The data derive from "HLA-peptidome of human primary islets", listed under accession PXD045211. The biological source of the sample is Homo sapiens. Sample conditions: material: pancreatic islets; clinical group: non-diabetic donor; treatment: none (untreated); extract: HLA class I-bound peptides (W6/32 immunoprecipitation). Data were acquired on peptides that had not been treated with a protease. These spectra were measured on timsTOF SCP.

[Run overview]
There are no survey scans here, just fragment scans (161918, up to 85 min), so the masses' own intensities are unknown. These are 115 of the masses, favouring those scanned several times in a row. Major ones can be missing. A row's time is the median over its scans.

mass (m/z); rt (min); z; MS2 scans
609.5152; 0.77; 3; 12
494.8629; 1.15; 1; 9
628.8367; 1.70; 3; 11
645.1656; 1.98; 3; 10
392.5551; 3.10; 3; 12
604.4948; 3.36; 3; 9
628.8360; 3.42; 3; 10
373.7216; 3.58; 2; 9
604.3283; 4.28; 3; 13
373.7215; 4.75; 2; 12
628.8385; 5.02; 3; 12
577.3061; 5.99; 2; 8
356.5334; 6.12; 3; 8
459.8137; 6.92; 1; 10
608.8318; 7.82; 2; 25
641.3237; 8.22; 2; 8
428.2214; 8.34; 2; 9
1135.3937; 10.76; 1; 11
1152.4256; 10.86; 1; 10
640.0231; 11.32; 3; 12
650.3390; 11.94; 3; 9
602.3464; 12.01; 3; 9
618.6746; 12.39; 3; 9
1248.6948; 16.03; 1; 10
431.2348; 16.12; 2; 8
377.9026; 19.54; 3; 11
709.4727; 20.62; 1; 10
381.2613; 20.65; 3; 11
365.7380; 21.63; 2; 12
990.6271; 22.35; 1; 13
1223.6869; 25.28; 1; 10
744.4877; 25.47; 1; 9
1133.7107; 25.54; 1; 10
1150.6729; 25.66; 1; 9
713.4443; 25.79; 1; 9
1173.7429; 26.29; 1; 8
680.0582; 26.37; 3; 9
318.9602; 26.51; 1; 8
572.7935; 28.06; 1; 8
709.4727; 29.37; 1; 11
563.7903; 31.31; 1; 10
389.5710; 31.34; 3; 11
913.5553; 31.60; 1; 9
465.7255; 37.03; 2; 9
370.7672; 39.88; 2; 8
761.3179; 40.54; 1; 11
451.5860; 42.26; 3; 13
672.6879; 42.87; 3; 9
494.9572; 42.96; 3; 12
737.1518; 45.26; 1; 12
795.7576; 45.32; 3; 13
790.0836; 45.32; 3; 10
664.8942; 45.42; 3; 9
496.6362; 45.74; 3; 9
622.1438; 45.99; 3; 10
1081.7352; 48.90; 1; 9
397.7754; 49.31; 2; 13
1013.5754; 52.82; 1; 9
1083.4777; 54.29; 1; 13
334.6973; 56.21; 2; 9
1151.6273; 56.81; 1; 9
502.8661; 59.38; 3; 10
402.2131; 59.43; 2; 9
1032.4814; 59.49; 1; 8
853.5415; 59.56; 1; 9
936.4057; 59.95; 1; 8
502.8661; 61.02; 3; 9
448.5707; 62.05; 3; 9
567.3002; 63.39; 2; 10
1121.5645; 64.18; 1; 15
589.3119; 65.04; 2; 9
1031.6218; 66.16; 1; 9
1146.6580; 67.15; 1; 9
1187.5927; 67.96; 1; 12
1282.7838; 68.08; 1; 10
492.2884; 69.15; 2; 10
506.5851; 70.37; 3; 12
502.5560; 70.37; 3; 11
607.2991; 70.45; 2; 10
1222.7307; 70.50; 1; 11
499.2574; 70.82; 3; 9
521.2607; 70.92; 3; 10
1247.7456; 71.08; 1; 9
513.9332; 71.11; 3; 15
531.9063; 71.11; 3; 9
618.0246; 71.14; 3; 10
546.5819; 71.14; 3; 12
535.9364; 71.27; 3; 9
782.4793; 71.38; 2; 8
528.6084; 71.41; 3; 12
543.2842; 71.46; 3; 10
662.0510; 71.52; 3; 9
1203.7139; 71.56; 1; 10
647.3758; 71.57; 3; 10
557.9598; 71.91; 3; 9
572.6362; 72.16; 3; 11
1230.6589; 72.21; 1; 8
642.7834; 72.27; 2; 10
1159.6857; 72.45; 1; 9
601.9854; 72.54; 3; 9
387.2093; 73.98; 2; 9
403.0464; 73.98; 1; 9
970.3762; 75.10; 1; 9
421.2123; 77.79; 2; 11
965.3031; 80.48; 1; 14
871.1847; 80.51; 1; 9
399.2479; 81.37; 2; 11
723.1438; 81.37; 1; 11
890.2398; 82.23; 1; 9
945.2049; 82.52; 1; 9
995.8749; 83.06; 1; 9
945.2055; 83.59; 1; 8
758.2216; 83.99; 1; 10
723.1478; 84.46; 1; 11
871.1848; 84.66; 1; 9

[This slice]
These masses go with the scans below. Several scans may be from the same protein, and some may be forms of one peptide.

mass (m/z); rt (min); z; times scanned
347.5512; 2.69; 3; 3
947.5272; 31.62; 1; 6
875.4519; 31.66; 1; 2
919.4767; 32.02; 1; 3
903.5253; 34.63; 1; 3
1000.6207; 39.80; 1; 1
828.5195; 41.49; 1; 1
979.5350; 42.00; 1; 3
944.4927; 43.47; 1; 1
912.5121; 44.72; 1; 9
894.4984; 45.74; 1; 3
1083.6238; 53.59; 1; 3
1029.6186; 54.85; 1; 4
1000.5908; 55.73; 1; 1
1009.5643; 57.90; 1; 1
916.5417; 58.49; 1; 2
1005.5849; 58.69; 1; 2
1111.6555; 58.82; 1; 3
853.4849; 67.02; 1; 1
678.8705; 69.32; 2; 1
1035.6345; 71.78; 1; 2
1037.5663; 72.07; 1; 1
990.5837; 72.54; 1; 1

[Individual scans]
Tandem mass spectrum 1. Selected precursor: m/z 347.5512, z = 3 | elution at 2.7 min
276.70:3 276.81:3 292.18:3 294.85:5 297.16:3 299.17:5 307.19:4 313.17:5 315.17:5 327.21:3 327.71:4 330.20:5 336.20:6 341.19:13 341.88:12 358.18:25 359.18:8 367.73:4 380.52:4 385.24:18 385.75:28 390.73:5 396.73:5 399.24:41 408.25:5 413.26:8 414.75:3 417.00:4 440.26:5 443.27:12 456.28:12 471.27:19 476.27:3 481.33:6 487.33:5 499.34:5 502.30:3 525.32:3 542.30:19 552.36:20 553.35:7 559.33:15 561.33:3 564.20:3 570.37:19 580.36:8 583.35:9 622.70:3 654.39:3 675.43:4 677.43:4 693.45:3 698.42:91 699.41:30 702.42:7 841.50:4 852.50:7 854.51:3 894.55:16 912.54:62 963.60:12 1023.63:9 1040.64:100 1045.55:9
Peaks accounted for: 499.34 -> y4+, 570.37 -> y5+, 854.51 -> y7+, 315.17 -> b3+, 471.27 -> b4+, 542.30 -> b5+, 698.42 -> b6+, 399.24 -> b7++, 894.55 -> b8+, 481.33 -> y4-H2O+, 553.35 -> y5-NH3+, 297.16 -> b3-H2O+, 341.19 -> b6-NH3++, 390.73 -> b7-NH3++, 341.88 -> prec-NH3+++, 1040.64 -> prec+, 327.21 -> internal ARV, 699.41 -> b6+ isotope
Plausible peptides:
1. VSQRARVPK	moderate
2. AGAAKAKKPAGA	very weak
Different peptides fit this precursor.
From: Retinoic acid-induced protein 1 (RAI1, Q7Z5J4), if the peptide is right

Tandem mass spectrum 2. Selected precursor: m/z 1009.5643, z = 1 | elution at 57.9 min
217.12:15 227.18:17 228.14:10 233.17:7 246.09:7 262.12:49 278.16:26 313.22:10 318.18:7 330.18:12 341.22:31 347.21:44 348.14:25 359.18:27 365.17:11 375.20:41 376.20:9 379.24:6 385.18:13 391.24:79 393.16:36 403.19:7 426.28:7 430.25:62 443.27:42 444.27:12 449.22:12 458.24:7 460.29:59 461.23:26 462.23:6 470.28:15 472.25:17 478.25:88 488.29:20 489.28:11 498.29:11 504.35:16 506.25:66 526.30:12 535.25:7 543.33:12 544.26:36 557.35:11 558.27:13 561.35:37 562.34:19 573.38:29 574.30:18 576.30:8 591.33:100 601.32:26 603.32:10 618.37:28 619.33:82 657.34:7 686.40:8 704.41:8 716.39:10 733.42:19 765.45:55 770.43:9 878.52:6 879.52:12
Peaks accounted for: 278.16 -> y2+, 391.24 -> y3+, 561.35 -> y5+, 618.37 -> y6+, 765.45 -> y7+, 878.52 -> y8+, 449.22 -> b4+, 506.25 -> b5+, 619.33 -> b6+, 601.32 -> b6-H2O+, 478.25 -> a5+, 591.33 -> a6+, 228.14 -> internal GGI, 262.12 -> internal FGG, 318.18 -> internal LFG, 341.22 -> internal GGIL, 375.20 -> internal LFGG
Plausible peptides:
1. MLFGGILMK	very strong
From: Solute carrier organic anion transporter family member 2A1 (SLCO2A1, Q92959)

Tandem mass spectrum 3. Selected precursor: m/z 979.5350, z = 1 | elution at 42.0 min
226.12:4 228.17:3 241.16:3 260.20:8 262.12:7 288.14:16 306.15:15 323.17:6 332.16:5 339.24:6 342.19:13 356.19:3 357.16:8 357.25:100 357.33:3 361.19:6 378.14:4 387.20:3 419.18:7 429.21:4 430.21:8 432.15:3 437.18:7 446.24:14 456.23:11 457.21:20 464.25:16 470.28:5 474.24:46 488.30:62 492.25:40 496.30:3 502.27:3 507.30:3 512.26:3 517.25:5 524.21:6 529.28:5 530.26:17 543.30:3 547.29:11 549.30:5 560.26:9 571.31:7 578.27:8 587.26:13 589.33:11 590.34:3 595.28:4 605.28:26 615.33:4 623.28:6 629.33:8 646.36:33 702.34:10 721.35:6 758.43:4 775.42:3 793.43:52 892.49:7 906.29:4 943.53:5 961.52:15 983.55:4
Peaks accounted for: 260.20 -> y2+, 357.25 -> y3+, 488.30 -> y4+, 589.33 -> y5+, 646.36 -> y6+, 793.43 -> y7+, 892.49 -> y8+, 492.25 -> b5+, 623.28 -> b6+, 339.24 -> y3-H2O+, 470.28 -> y4-H2O+, 629.33 -> y6-NH3+, 775.42 -> y7-H2O+, 474.24 -> b5-H2O+, 605.28 -> b6-H2O+, 702.34 -> b7-H2O+, 464.25 -> a5+, 595.28 -> a6+, 961.52 -> prec-H2O+, 288.14 -> internal FGT-H2O, 306.15 -> internal FGT, 342.19 -> internal MPL
Plausible peptides:
1. SVFGTMPLK	very strong
From: Exostosin-2 (EXT2, Q93063)

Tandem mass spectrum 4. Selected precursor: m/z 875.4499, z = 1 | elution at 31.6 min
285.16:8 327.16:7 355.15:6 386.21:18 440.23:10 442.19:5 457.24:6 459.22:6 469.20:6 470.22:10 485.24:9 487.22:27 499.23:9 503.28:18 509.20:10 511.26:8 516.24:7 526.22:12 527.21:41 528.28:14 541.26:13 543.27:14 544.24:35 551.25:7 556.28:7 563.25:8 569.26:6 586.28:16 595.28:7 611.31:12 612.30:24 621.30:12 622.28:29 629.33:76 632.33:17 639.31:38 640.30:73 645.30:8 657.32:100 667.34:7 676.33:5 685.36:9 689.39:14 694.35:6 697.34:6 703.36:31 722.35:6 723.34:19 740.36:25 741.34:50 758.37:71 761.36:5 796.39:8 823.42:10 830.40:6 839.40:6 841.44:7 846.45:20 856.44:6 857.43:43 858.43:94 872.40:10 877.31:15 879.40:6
Peaks accounted for: 503.28 -> y5+, 632.33 -> y6+, 703.36 -> y7+, 487.22 -> b5+, 544.24 -> b6+, 657.32 -> b7+, 758.37 -> b8+, 685.36 -> y7-H2O+, 469.20 -> b5-H2O+, 526.22 -> b6-H2O+, 527.21 -> b6-NH3+, 639.31 -> b7-H2O+, 640.30 -> b7-NH3+, 740.36 -> b8-H2O+, 741.34 -> b8-NH3+, 459.22 -> a5+, 516.24 -> a6+, 629.33 -> a7+, 857.43 -> prec-H2O+, 858.43 -> prec-NH3+, 285.16 -> internal NGL, 386.21 -> internal NGLT
Plausible peptides:
1. TAAENGLTV	very strong
From: General transcription factor 3C polypeptide 1 (GTF3C1, Q12789)

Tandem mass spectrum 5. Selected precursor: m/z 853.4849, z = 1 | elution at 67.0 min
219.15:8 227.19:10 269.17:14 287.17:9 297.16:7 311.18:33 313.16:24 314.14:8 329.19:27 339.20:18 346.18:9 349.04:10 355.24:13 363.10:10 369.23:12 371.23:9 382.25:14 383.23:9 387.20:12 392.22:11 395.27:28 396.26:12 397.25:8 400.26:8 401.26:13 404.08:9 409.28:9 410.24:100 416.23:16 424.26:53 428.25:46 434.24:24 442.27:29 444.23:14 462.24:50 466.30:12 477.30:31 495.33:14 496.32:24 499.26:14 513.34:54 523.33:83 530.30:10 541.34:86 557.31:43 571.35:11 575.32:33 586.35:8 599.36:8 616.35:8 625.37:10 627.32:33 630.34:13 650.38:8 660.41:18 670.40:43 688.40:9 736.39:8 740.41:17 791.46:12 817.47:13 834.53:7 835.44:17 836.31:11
Peaks accounted for: 313.16 -> y2+, 499.26 -> y4+, 627.32 -> y6+, 740.41 -> y7+, 355.24 -> b4+, 442.27 -> b5+, 541.34 -> b6+, 688.40 -> b7+, 424.26 -> b5-H2O+, 523.33 -> b6-H2O+, 670.40 -> b7-H2O+, 513.34 -> a6+, 660.41 -> a7+, 329.19 -> internal IAGS
Plausible peptides:
1. LIAGSVFF	moderate
2. ILQSVFF	very weak
Different peptides fit this precursor.
From: Peptidyl-prolyl cis-trans isomerase B (PPIB, P23284), if the peptide is right

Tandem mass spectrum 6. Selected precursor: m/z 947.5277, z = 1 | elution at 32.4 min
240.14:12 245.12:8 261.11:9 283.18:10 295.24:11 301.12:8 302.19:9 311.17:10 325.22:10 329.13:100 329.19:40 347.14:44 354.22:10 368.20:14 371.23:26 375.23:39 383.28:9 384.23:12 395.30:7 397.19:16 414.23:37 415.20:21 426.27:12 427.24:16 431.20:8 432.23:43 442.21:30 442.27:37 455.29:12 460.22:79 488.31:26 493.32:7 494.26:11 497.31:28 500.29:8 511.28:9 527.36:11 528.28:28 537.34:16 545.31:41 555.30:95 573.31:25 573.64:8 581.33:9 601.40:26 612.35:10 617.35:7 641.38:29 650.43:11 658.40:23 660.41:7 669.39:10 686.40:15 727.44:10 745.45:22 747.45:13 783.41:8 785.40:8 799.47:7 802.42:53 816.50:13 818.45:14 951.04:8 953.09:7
Peaks accounted for: 375.23 -> y3+, 488.31 -> y4+, 601.40 -> y5+, 745.45 -> y7+, 816.50 -> y8+, 347.14 -> b4+, 460.22 -> b5+, 573.31 -> b6+, 686.40 -> b7+, 727.44 -> y7-H2O+, 799.47 -> y8-NH3+, 329.13 -> b4-H2O+, 442.21 -> b5-H2O+, 555.30 -> b6-H2O+, 783.41 -> b8-H2O+, 432.23 -> a5+, 545.31 -> a6+, 658.40 -> a7+, 329.19 -> internal AGSL, 371.23 -> internal GSLL, 455.29 -> internal LLLD
Plausible peptides:
1. MAGSLLLDK	very strong
From: Cytoplasmic FMR1-interacting protein 1 (CYFIP1, Q7L576)

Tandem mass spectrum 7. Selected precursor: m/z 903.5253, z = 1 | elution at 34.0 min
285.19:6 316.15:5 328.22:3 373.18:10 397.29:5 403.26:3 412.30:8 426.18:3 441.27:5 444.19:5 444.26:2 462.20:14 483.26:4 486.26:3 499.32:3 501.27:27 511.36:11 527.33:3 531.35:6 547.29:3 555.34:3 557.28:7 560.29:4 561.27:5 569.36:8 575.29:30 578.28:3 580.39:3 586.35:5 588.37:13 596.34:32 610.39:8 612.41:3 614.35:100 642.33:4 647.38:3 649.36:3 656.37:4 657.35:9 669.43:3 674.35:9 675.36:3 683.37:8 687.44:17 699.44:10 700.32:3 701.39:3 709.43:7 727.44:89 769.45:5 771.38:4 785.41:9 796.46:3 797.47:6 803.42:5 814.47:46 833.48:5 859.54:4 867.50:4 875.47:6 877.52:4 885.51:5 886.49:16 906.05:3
Peaks accounted for: 403.26 -> y4+, 531.35 -> y5+, 588.37 -> y6+, 687.44 -> y7+, 316.15 -> b3+, 373.18 -> b4+, 501.27 -> b5+, 614.35 -> b6+, 727.44 -> b7+, 814.47 -> b8+, 669.43 -> y7-H2O+, 483.26 -> b5-H2O+, 596.34 -> b6-H2O+, 709.43 -> b7-H2O+, 796.46 -> b8-H2O+, 586.35 -> a6+, 699.44 -> a7+, 885.51 -> prec-H2O+, 886.49 -> prec-NH3+, 285.19 -> internal VGK, 412.30 -> internal GKLL
Plausible peptides:
1. SEVGKLLSA	very strong
From: WD repeat-containing protein 54 (WDR54, Q9H977)

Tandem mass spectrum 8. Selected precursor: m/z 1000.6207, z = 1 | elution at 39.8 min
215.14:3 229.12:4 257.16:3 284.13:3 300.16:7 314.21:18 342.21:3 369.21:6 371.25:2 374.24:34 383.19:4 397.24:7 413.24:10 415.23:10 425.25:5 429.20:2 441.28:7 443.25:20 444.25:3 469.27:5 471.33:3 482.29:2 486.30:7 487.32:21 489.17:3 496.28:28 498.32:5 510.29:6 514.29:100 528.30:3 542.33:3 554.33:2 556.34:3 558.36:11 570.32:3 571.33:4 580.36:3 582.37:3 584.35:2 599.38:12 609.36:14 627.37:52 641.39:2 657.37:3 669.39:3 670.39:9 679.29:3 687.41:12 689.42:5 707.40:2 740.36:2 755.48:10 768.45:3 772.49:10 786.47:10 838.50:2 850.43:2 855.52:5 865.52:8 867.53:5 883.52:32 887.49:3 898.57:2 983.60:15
Peaks accounted for: 374.24 -> y3+, 487.32 -> y4+, 558.36 -> y5+, 687.41 -> y6+, 786.47 -> y7+, 215.14 -> b2+, 314.21 -> b3+, 443.25 -> b4+, 514.29 -> b5+, 627.37 -> b6+, 755.48 -> b7+, 883.52 -> b8+, 669.39 -> y6-H2O+, 670.39 -> y6-NH3+, 768.45 -> y7-H2O+, 425.25 -> b4-H2O+, 496.28 -> b5-H2O+, 609.36 -> b6-H2O+, 865.52 -> b8-H2O+, 486.30 -> a5+, 599.38 -> a6+, 855.52 -> a8+, 983.60 -> prec-NH3+, 229.12 -> internal VE, 257.16 -> internal KQ, 300.16 -> internal VEA, 342.21 -> internal LVE, 413.24 -> internal LVEA, 441.28 -> internal AIKQ, 444.25 -> b4+ isotope
Plausible peptides:
1. TLVEAIKQV	very strong
From: Helicase MOV-10 (MOV10, Q9HCE1)

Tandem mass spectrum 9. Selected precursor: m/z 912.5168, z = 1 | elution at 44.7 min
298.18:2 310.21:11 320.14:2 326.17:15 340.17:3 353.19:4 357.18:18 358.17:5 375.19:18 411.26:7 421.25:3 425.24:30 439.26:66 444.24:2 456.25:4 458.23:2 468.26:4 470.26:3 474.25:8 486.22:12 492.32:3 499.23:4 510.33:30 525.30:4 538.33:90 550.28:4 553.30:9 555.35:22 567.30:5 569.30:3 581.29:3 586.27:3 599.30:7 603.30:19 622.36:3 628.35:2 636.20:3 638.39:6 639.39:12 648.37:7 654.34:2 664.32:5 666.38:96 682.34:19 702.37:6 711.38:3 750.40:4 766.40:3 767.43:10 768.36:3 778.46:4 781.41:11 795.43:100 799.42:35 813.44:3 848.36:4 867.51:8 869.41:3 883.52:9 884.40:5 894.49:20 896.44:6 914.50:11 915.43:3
Peaks accounted for: 375.19 -> y3+, 474.25 -> y4+, 603.30 -> y5+, 702.37 -> y6+, 799.42 -> y7+, 310.21 -> b3+, 439.26 -> b4+, 538.33 -> b5+, 666.38 -> b6+, 795.43 -> b7+, 357.18 -> y3-H2O+, 456.25 -> y4-H2O+, 586.27 -> y5-NH3+, 781.41 -> y7-H2O+, 421.25 -> b4-H2O+, 648.37 -> b6-H2O+, 411.26 -> a4+, 510.33 -> a5+, 638.39 -> a6+, 767.43 -> a7+, 894.49 -> prec-H2O+, 326.17 -> internal PVE, 425.24 -> internal PVEV, 486.22 -> internal EVQE, 553.30 -> internal PVEVQ, 682.34 -> internal PVEVQE
Plausible peptides:
1. LPVEVQEV	very strong
From: Regulation of nuclear pre-mRNA domain-containing protein 1A (RPRD1A, Q96P16)

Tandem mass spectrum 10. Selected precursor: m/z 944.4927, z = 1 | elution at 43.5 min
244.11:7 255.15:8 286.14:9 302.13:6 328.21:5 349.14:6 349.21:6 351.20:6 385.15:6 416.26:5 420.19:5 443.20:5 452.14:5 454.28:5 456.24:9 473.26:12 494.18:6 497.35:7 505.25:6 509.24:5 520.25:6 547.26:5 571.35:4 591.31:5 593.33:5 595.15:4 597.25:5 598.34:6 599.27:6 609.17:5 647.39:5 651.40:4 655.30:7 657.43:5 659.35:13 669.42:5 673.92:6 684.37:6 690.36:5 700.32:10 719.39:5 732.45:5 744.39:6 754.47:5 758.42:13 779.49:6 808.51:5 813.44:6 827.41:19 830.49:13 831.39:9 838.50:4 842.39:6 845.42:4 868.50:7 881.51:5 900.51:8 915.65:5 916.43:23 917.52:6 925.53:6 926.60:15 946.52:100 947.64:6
Peaks accounted for: 255.15 -> y2+, 473.26 -> y4+, 659.35 -> y6+, 758.42 -> y7+, 286.14 -> b3+, 690.36 -> b7+, 827.41 -> b8+
Plausible peptides:
1. DAVVSFAHV	strong
From: DNA mismatch repair protein Msh2 (MSH2, P43246)

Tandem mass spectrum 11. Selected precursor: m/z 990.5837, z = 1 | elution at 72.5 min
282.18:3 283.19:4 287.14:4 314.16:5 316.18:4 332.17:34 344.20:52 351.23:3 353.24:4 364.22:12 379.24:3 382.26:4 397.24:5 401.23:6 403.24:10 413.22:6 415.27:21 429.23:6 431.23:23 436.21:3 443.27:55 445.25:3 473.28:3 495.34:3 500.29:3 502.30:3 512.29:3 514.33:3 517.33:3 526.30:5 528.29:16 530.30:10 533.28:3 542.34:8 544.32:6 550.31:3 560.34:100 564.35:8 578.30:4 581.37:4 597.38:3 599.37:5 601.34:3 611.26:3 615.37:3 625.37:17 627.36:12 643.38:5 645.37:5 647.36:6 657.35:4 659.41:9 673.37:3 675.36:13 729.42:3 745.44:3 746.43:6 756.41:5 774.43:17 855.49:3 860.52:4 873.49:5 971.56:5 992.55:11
Peaks accounted for: 364.22 -> y3+, 560.34 -> y5+, 659.41 -> y6+, 332.17 -> b3+, 431.23 -> b4+, 528.29 -> b5+, 627.36 -> b6+, 774.43 -> b7+, 873.49 -> b8+, 413.22 -> b4-H2O+, 756.41 -> b7-H2O+, 855.49 -> b8-H2O+, 403.24 -> a4+, 500.29 -> a5+, 746.43 -> a7+, 344.20 -> internal LMV, 443.27 -> internal VPVF
Plausible peptides:
1. SLMVPVFVV	very strong
From: Transmembrane and ubiquitin-like domain-containing protein 2 (TMUB2, Q71RG4)

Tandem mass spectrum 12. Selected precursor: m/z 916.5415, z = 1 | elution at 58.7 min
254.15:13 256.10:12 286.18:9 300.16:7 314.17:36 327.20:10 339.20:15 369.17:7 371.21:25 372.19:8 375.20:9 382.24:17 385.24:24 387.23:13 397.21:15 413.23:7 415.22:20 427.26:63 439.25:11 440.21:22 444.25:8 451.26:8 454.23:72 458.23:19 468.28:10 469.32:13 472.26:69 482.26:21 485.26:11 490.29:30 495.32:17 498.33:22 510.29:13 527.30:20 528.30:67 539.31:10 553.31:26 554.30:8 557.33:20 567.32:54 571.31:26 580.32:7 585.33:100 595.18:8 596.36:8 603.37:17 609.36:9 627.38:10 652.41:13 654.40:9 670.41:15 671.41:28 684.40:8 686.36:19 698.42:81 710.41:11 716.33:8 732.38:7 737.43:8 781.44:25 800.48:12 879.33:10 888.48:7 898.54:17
Peaks accounted for: 490.29 -> y5+, 603.37 -> y6+, 314.17 -> b3+, 427.26 -> b4+, 528.30 -> b5+, 585.33 -> b6+, 698.42 -> b7+, 510.29 -> b5-H2O+, 567.32 -> b6-H2O+, 781.44 -> b8-H2O+, 286.18 -> a3+, 557.33 -> a6+, 670.41 -> a7+, 898.54 -> prec-H2O+, 385.24 -> internal ILTG
Plausible peptides:
1. AEILTGLTV	very strong
From: Ribokinase (RBKS, Q9H477)

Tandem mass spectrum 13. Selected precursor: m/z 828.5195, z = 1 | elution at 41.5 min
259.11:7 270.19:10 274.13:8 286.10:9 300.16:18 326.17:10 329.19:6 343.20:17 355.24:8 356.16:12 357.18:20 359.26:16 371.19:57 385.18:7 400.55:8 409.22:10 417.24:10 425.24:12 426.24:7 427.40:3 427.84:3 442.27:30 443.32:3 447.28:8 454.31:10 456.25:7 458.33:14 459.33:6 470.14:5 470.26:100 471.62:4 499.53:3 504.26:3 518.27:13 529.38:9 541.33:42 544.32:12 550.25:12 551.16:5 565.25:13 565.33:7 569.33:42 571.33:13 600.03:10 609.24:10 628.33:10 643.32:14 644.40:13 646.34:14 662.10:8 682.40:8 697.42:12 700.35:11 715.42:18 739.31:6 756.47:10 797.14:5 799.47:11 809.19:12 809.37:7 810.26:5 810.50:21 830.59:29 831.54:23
Peaks accounted for: 359.26 -> y3+, 458.33 -> y4+, 529.38 -> y5+, 644.40 -> y6+, 715.42 -> y7+, 300.16 -> b3+, 371.19 -> b4+, 470.26 -> b5+, 569.33 -> b6+, 697.42 -> b7+, 343.20 -> a4+, 442.27 -> a5+, 541.33 -> a6+, 810.50 -> prec-H2O+, 357.18 -> internal ADAV, 459.33 -> y4+ isotope
Plausible peptides:
1. LADAVVKI	very strong
From: MICOS complex subunit MIC10 (MICOS10, Q5TGZ0)

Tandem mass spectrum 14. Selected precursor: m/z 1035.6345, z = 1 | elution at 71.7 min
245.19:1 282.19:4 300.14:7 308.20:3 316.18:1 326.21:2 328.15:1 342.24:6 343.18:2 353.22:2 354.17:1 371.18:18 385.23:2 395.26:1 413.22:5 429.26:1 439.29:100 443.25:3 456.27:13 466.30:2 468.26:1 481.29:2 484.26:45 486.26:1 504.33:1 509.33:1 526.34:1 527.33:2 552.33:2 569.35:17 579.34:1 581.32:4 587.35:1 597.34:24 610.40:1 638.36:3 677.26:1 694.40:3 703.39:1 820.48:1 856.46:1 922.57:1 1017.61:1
Peaks accounted for: 245.19 -> y2+, 342.24 -> y3+, 439.29 -> y4+, 922.57 -> y9+, 282.19 -> b3+, 413.22 -> b4+, 484.26 -> b5+, 597.34 -> b6+, 694.40 -> b7+, 579.34 -> b6-H2O+, 385.23 -> a4+, 456.27 -> a5+, 569.35 -> a6+, 1017.61 -> prec-H2O+, 300.14 -> internal PAM, 308.20 -> internal IPP, 316.18 -> internal MAI, 371.18 -> internal PAMA, 581.32 -> internal PAMAIP
Plausible peptides:
1. IPAMAIPPLI	very strong
From: Sideroflexin-3 (SFXN3, Q9BWM7)

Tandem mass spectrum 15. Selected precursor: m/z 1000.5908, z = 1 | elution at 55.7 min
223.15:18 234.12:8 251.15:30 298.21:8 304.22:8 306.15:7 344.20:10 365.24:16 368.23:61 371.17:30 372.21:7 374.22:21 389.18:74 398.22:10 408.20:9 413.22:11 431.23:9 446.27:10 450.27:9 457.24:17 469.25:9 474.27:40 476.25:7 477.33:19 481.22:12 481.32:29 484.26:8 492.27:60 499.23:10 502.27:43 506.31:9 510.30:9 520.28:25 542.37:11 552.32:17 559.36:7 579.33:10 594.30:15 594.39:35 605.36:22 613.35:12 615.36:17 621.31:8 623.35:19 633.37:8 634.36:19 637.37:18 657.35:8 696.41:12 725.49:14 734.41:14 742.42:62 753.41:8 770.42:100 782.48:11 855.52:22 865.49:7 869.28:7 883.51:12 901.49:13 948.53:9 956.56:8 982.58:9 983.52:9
Peaks accounted for: 368.23 -> y3+, 481.32 -> y4+, 594.39 -> y5+, 782.48 -> y7+, 306.15 -> b3+, 520.28 -> b5+, 633.37 -> b6+, 770.42 -> b7+, 883.51 -> b8+, 389.18 -> b4-H2O+, 502.27 -> b5-H2O+, 615.36 -> b6-H2O+, 865.49 -> b8-H2O+, 605.36 -> a6+, 742.42 -> a7+, 855.52 -> a8+, 982.58 -> prec-H2O+, 477.33 -> internal ILHL
Plausible peptides:
1. FASTILHLV	very strong
From: Dolichyl-diphosphooligosaccharide--protein glycosyltransferase subunit DAD1 (DAD1, P61803)

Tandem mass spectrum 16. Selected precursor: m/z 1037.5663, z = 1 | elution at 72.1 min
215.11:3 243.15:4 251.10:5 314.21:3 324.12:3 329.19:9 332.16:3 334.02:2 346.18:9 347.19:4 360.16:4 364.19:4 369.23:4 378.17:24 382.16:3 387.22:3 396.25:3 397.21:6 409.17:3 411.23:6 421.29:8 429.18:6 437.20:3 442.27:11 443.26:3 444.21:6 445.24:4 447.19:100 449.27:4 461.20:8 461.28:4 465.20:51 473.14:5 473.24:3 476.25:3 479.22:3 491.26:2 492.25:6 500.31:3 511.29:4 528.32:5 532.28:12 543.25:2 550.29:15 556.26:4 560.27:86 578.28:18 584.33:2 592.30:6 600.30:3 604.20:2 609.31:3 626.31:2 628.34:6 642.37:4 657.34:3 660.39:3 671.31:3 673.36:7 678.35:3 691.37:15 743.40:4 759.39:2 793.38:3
Peaks accounted for: 347.19 -> y3+, 660.39 -> y6+, 215.11 -> b2+, 378.17 -> b3+, 465.20 -> b4+, 578.28 -> b5+, 691.37 -> b6+, 329.19 -> y3-H2O+, 442.27 -> y4-H2O+, 443.26 -> y4-NH3+, 642.37 -> y6-H2O+, 447.19 -> b4-H2O+, 560.27 -> b5-H2O+, 673.36 -> b6-H2O+, 437.20 -> a4+, 550.29 -> a5+, 251.10 -> internal YS, 314.21 -> internal SIL, 346.18 -> internal YSI-H2O, 364.19 -> internal YSI
Plausible peptides:
1. DVYSILQSI	very strong
From: Exostosin-2 (EXT2, Q93063)

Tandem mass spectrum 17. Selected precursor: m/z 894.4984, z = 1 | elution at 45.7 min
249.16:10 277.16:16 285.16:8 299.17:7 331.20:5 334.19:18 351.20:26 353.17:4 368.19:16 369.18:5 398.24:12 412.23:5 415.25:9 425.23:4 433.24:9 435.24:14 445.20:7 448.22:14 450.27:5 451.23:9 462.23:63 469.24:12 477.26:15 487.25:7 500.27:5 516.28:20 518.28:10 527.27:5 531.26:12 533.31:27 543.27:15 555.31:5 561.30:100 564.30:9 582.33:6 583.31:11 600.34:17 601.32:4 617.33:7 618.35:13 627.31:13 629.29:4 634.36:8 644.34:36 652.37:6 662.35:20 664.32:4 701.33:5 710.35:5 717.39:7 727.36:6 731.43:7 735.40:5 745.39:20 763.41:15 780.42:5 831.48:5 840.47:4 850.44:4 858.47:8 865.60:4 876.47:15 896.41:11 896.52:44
Peaks accounted for: 618.35 -> y6+, 731.43 -> y7+, 277.16 -> b2+, 334.19 -> b3+, 462.23 -> b4+, 561.30 -> b5+, 662.35 -> b6+, 763.41 -> b7+, 415.25 -> y4-H2O+, 600.34 -> y6-H2O+, 601.32 -> y6-NH3+, 445.20 -> b4-NH3+, 644.34 -> b6-H2O+, 745.39 -> b7-H2O+, 249.16 -> a2+, 533.31 -> a5+, 634.36 -> a6+, 735.40 -> a7+, 876.47 -> prec-H2O+, 285.16 -> internal GQV, 299.17 -> internal LGQ, 398.24 -> internal LGQV
Plausible peptides:
1. YLGQVTTI	very strong
From: SUMO-activating enzyme subunit 2 (UBA2, Q9UBT2)

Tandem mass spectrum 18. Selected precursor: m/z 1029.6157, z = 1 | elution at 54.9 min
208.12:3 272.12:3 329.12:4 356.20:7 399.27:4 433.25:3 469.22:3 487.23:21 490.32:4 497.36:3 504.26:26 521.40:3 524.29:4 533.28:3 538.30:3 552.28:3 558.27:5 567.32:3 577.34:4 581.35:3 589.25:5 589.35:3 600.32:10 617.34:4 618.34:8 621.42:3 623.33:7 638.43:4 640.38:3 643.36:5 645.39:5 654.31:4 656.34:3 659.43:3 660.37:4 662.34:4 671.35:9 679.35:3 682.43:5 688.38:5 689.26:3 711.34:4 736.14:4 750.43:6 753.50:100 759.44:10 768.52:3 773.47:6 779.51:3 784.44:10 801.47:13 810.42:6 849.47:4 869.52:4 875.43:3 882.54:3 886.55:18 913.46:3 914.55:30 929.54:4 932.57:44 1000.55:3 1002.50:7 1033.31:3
Peaks accounted for: 753.50 -> y7+, 882.54 -> y8+, 504.26 -> b4+, 617.34 -> b5+, 688.38 -> b6+, 801.47 -> b7+, 914.55 -> b8+, 487.23 -> b4-NH3+, 600.32 -> b5-NH3+, 671.35 -> b6-NH3+, 784.44 -> b7-NH3+, 589.35 -> a5+, 773.47 -> a7+, 886.55 -> a8+
Plausible peptides:
1. FEARIALLP	very strong
From: NADH dehydrogenase [ubiquinone] 1 alpha subcomplex subunit 13 (NDUFA13, Q9P0J0)

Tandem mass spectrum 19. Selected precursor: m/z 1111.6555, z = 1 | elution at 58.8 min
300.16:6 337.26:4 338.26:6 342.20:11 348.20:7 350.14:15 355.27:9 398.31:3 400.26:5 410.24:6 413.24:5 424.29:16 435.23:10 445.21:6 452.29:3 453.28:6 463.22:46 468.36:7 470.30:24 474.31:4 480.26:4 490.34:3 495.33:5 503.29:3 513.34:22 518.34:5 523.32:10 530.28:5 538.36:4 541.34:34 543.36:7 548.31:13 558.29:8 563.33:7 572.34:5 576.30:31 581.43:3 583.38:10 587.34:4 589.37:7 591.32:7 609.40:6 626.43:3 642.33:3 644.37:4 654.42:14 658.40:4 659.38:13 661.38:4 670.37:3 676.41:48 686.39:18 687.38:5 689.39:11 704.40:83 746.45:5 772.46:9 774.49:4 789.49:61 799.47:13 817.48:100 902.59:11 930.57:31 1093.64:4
Peaks accounted for: 355.27 -> b3+, 470.30 -> b4+, 541.34 -> b5+, 704.40 -> b6+, 817.48 -> b7+, 930.57 -> b8+, 452.29 -> b4-H2O+, 453.28 -> b4-NH3+, 523.32 -> b5-H2O+, 686.39 -> b6-H2O+, 687.38 -> b6-NH3+, 799.47 -> b7-H2O+, 513.34 -> a5+, 676.41 -> a6+, 789.49 -> a7+, 902.59 -> a8+, 1093.64 -> prec-H2O+, 300.16 -> internal LDA, 342.20 -> internal LLD, 348.20 -> internal AYL, 350.14 -> internal DAY, 413.24 -> internal LLDA, 463.22 -> internal LDAY
Plausible peptides:
1. KLLDAYLLY	very strong
From: Dolichyl-diphosphooligosaccharide--protein glycosyltransferase subunit DAD1 (DAD1, P61803)

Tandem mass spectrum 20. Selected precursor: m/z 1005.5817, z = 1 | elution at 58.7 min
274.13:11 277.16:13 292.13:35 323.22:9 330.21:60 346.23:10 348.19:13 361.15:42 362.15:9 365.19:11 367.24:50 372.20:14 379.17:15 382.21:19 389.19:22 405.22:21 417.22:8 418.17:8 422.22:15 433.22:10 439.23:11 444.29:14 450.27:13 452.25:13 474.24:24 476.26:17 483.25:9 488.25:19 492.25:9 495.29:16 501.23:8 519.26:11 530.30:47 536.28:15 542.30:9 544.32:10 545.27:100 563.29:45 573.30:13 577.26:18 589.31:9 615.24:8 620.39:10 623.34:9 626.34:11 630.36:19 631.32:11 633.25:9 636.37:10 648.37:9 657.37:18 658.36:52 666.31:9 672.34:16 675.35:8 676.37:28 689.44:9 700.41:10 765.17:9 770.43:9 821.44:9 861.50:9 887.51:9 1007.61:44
Peaks accounted for: 330.21 -> y3+, 821.44 -> y7+, 348.19 -> b3+, 476.26 -> b4+, 563.29 -> b5+, 676.37 -> b6+, 545.27 -> b5-H2O+, 648.37 -> a6+, 361.15 -> internal YQS-H2O, 379.17 -> internal YQS, 405.22 -> internal LYQ, 492.25 -> internal LYQS
Plausible peptides:
1. ALYQSLPTL	strong
From: Huntingtin (HTT, P42858)

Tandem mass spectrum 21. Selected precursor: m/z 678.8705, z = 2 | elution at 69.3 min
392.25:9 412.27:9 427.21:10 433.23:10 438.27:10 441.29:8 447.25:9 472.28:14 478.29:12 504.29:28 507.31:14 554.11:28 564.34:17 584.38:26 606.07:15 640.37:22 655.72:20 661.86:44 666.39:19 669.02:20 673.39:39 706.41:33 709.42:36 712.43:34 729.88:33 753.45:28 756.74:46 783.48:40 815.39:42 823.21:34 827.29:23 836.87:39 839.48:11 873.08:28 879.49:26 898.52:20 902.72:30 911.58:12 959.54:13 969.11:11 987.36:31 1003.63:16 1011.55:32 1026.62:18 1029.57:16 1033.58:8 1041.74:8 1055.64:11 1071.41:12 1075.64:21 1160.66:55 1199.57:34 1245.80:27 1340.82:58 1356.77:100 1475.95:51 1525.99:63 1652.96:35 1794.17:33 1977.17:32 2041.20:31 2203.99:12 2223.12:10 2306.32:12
Peaks accounted for: no ion series assigned
Plausible peptides: no reliable match

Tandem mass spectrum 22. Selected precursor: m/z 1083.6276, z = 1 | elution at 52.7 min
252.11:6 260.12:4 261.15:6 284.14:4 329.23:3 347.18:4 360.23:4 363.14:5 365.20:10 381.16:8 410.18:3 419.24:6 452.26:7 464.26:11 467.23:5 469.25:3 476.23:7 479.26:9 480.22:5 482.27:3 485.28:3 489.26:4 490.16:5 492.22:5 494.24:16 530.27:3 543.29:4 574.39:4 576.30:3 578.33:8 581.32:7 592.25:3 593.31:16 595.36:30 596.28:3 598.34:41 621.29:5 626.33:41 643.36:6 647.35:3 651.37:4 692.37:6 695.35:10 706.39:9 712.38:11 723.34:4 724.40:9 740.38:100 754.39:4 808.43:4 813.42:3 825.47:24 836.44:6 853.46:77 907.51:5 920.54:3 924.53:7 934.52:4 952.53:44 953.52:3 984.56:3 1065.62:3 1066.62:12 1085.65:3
Peaks accounted for: 595.36 -> y5+, 724.40 -> y6+, 360.23 -> b3+, 626.33 -> b5+, 740.38 -> b6+, 853.46 -> b7+, 952.53 -> b8+, 578.33 -> y5-NH3+, 706.39 -> y6-H2O+, 723.34 -> b6-NH3+, 836.44 -> b7-NH3+, 934.52 -> b8-H2O+, 598.34 -> a5+, 712.38 -> a6+, 825.47 -> a7+, 924.53 -> a8+, 1065.62 -> prec-H2O+, 1066.62 -> prec-NH3+, 252.11 -> internal HN, 363.14 -> internal EHN-H2O, 365.20 -> internal HNL, 381.16 -> internal EHN, 464.26 -> internal HNLV, 479.26 -> internal LVEH, 480.22 -> internal VEHN, 494.24 -> internal EHNL, 953.52 -> b8+ isotope
Plausible peptides:
1. FLVEHNLVL	very strong
From: Lysine-specific demethylase 3A (KDM3A, Q9Y4C1)

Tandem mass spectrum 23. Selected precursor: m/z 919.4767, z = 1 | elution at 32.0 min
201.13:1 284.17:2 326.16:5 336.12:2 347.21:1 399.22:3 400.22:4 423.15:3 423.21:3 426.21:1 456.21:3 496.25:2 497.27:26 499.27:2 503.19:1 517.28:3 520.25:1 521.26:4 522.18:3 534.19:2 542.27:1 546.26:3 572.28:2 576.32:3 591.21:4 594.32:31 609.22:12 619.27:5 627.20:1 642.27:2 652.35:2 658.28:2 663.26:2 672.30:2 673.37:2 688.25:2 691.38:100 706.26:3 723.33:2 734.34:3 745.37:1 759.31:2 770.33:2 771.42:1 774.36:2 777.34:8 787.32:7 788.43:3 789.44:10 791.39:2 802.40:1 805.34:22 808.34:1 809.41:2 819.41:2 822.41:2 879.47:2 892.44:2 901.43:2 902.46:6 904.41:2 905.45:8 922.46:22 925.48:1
Peaks accounted for: 400.22 -> y4+, 497.27 -> y5+, 594.32 -> y6+, 691.38 -> y7+, 788.43 -> y8+, 326.16 -> b3+, 423.21 -> b4+, 520.25 -> b5+, 745.37 -> b7+, 802.40 -> b8+, 771.42 -> y8-NH3+, 902.46 -> prec-NH3+, 517.28 -> internal PPPPQ
Plausible peptides:
1. MPPPPPQGV	very strong
From: Double-strand-break repair protein rad21 homolog (RAD21, O60216)

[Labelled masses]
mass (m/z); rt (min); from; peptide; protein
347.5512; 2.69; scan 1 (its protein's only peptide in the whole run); VSQRARVPK (uncertain); RAI1, if the peptide is right (rests on one peptide)
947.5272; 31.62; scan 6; MAGSLLLDK; CYFIP1
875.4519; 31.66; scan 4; TAAENGLTV; GTF3C1
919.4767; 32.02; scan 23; MPPPPPQGV; RAD21
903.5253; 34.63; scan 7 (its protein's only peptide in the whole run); SEVGKLLSA; WDR54 (rests on one peptide)
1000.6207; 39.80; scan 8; TLVEAIKQV; MOV10
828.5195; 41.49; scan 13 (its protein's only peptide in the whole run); LADAVVKI; MICOS10 (rests on one peptide)
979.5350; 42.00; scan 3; SVFGTMPLK; EXT2
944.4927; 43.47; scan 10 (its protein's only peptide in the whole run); DAVVSFAHV; MSH2 (rests on one peptide)
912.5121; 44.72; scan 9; LPVEVQEV; RPRD1A
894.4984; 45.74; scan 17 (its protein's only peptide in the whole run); YLGQVTTI; UBA2 (rests on one peptide)
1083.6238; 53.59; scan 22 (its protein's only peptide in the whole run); FLVEHNLVL; KDM3A (rests on one peptide)
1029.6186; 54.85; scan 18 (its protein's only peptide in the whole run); FEARIALLP; NDUFA13 (rests on one peptide)
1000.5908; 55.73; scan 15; FASTILHLV; DAD1
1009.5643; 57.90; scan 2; MLFGGILMK; SLCO2A1
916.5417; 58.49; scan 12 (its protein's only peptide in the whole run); AEILTGLTV; RBKS (rests on one peptide)
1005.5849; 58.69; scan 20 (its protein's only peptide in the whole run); ALYQSLPTL; HTT (rests on one peptide)
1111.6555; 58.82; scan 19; KLLDAYLLY; DAD1
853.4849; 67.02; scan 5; LIAGSVFF (uncertain); PPIB, if the peptide is right
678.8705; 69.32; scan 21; not assigned; -
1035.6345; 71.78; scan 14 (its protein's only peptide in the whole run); IPAMAIPPLI; SFXN3 (rests on one peptide)
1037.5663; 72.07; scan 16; DVYSILQSI; EXT2
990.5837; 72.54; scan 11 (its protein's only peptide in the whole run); SLMVPVFVV; TMUB2 (rests on one peptide)

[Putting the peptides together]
- Scans 3 and 16: 2 peptides of Exostosin-2 (EXT2, Q93063). These scans cover residues 372-380 and 682-690 of its 718 residues.
- Scans 15 and 19: 2 peptides of Dolichyl-diphosphooligosaccharide--protein glycosyltransferase subunit DAD1 (DAD1, P61803). These scans cover residues 25-33 and 99-107 of its 113 residues.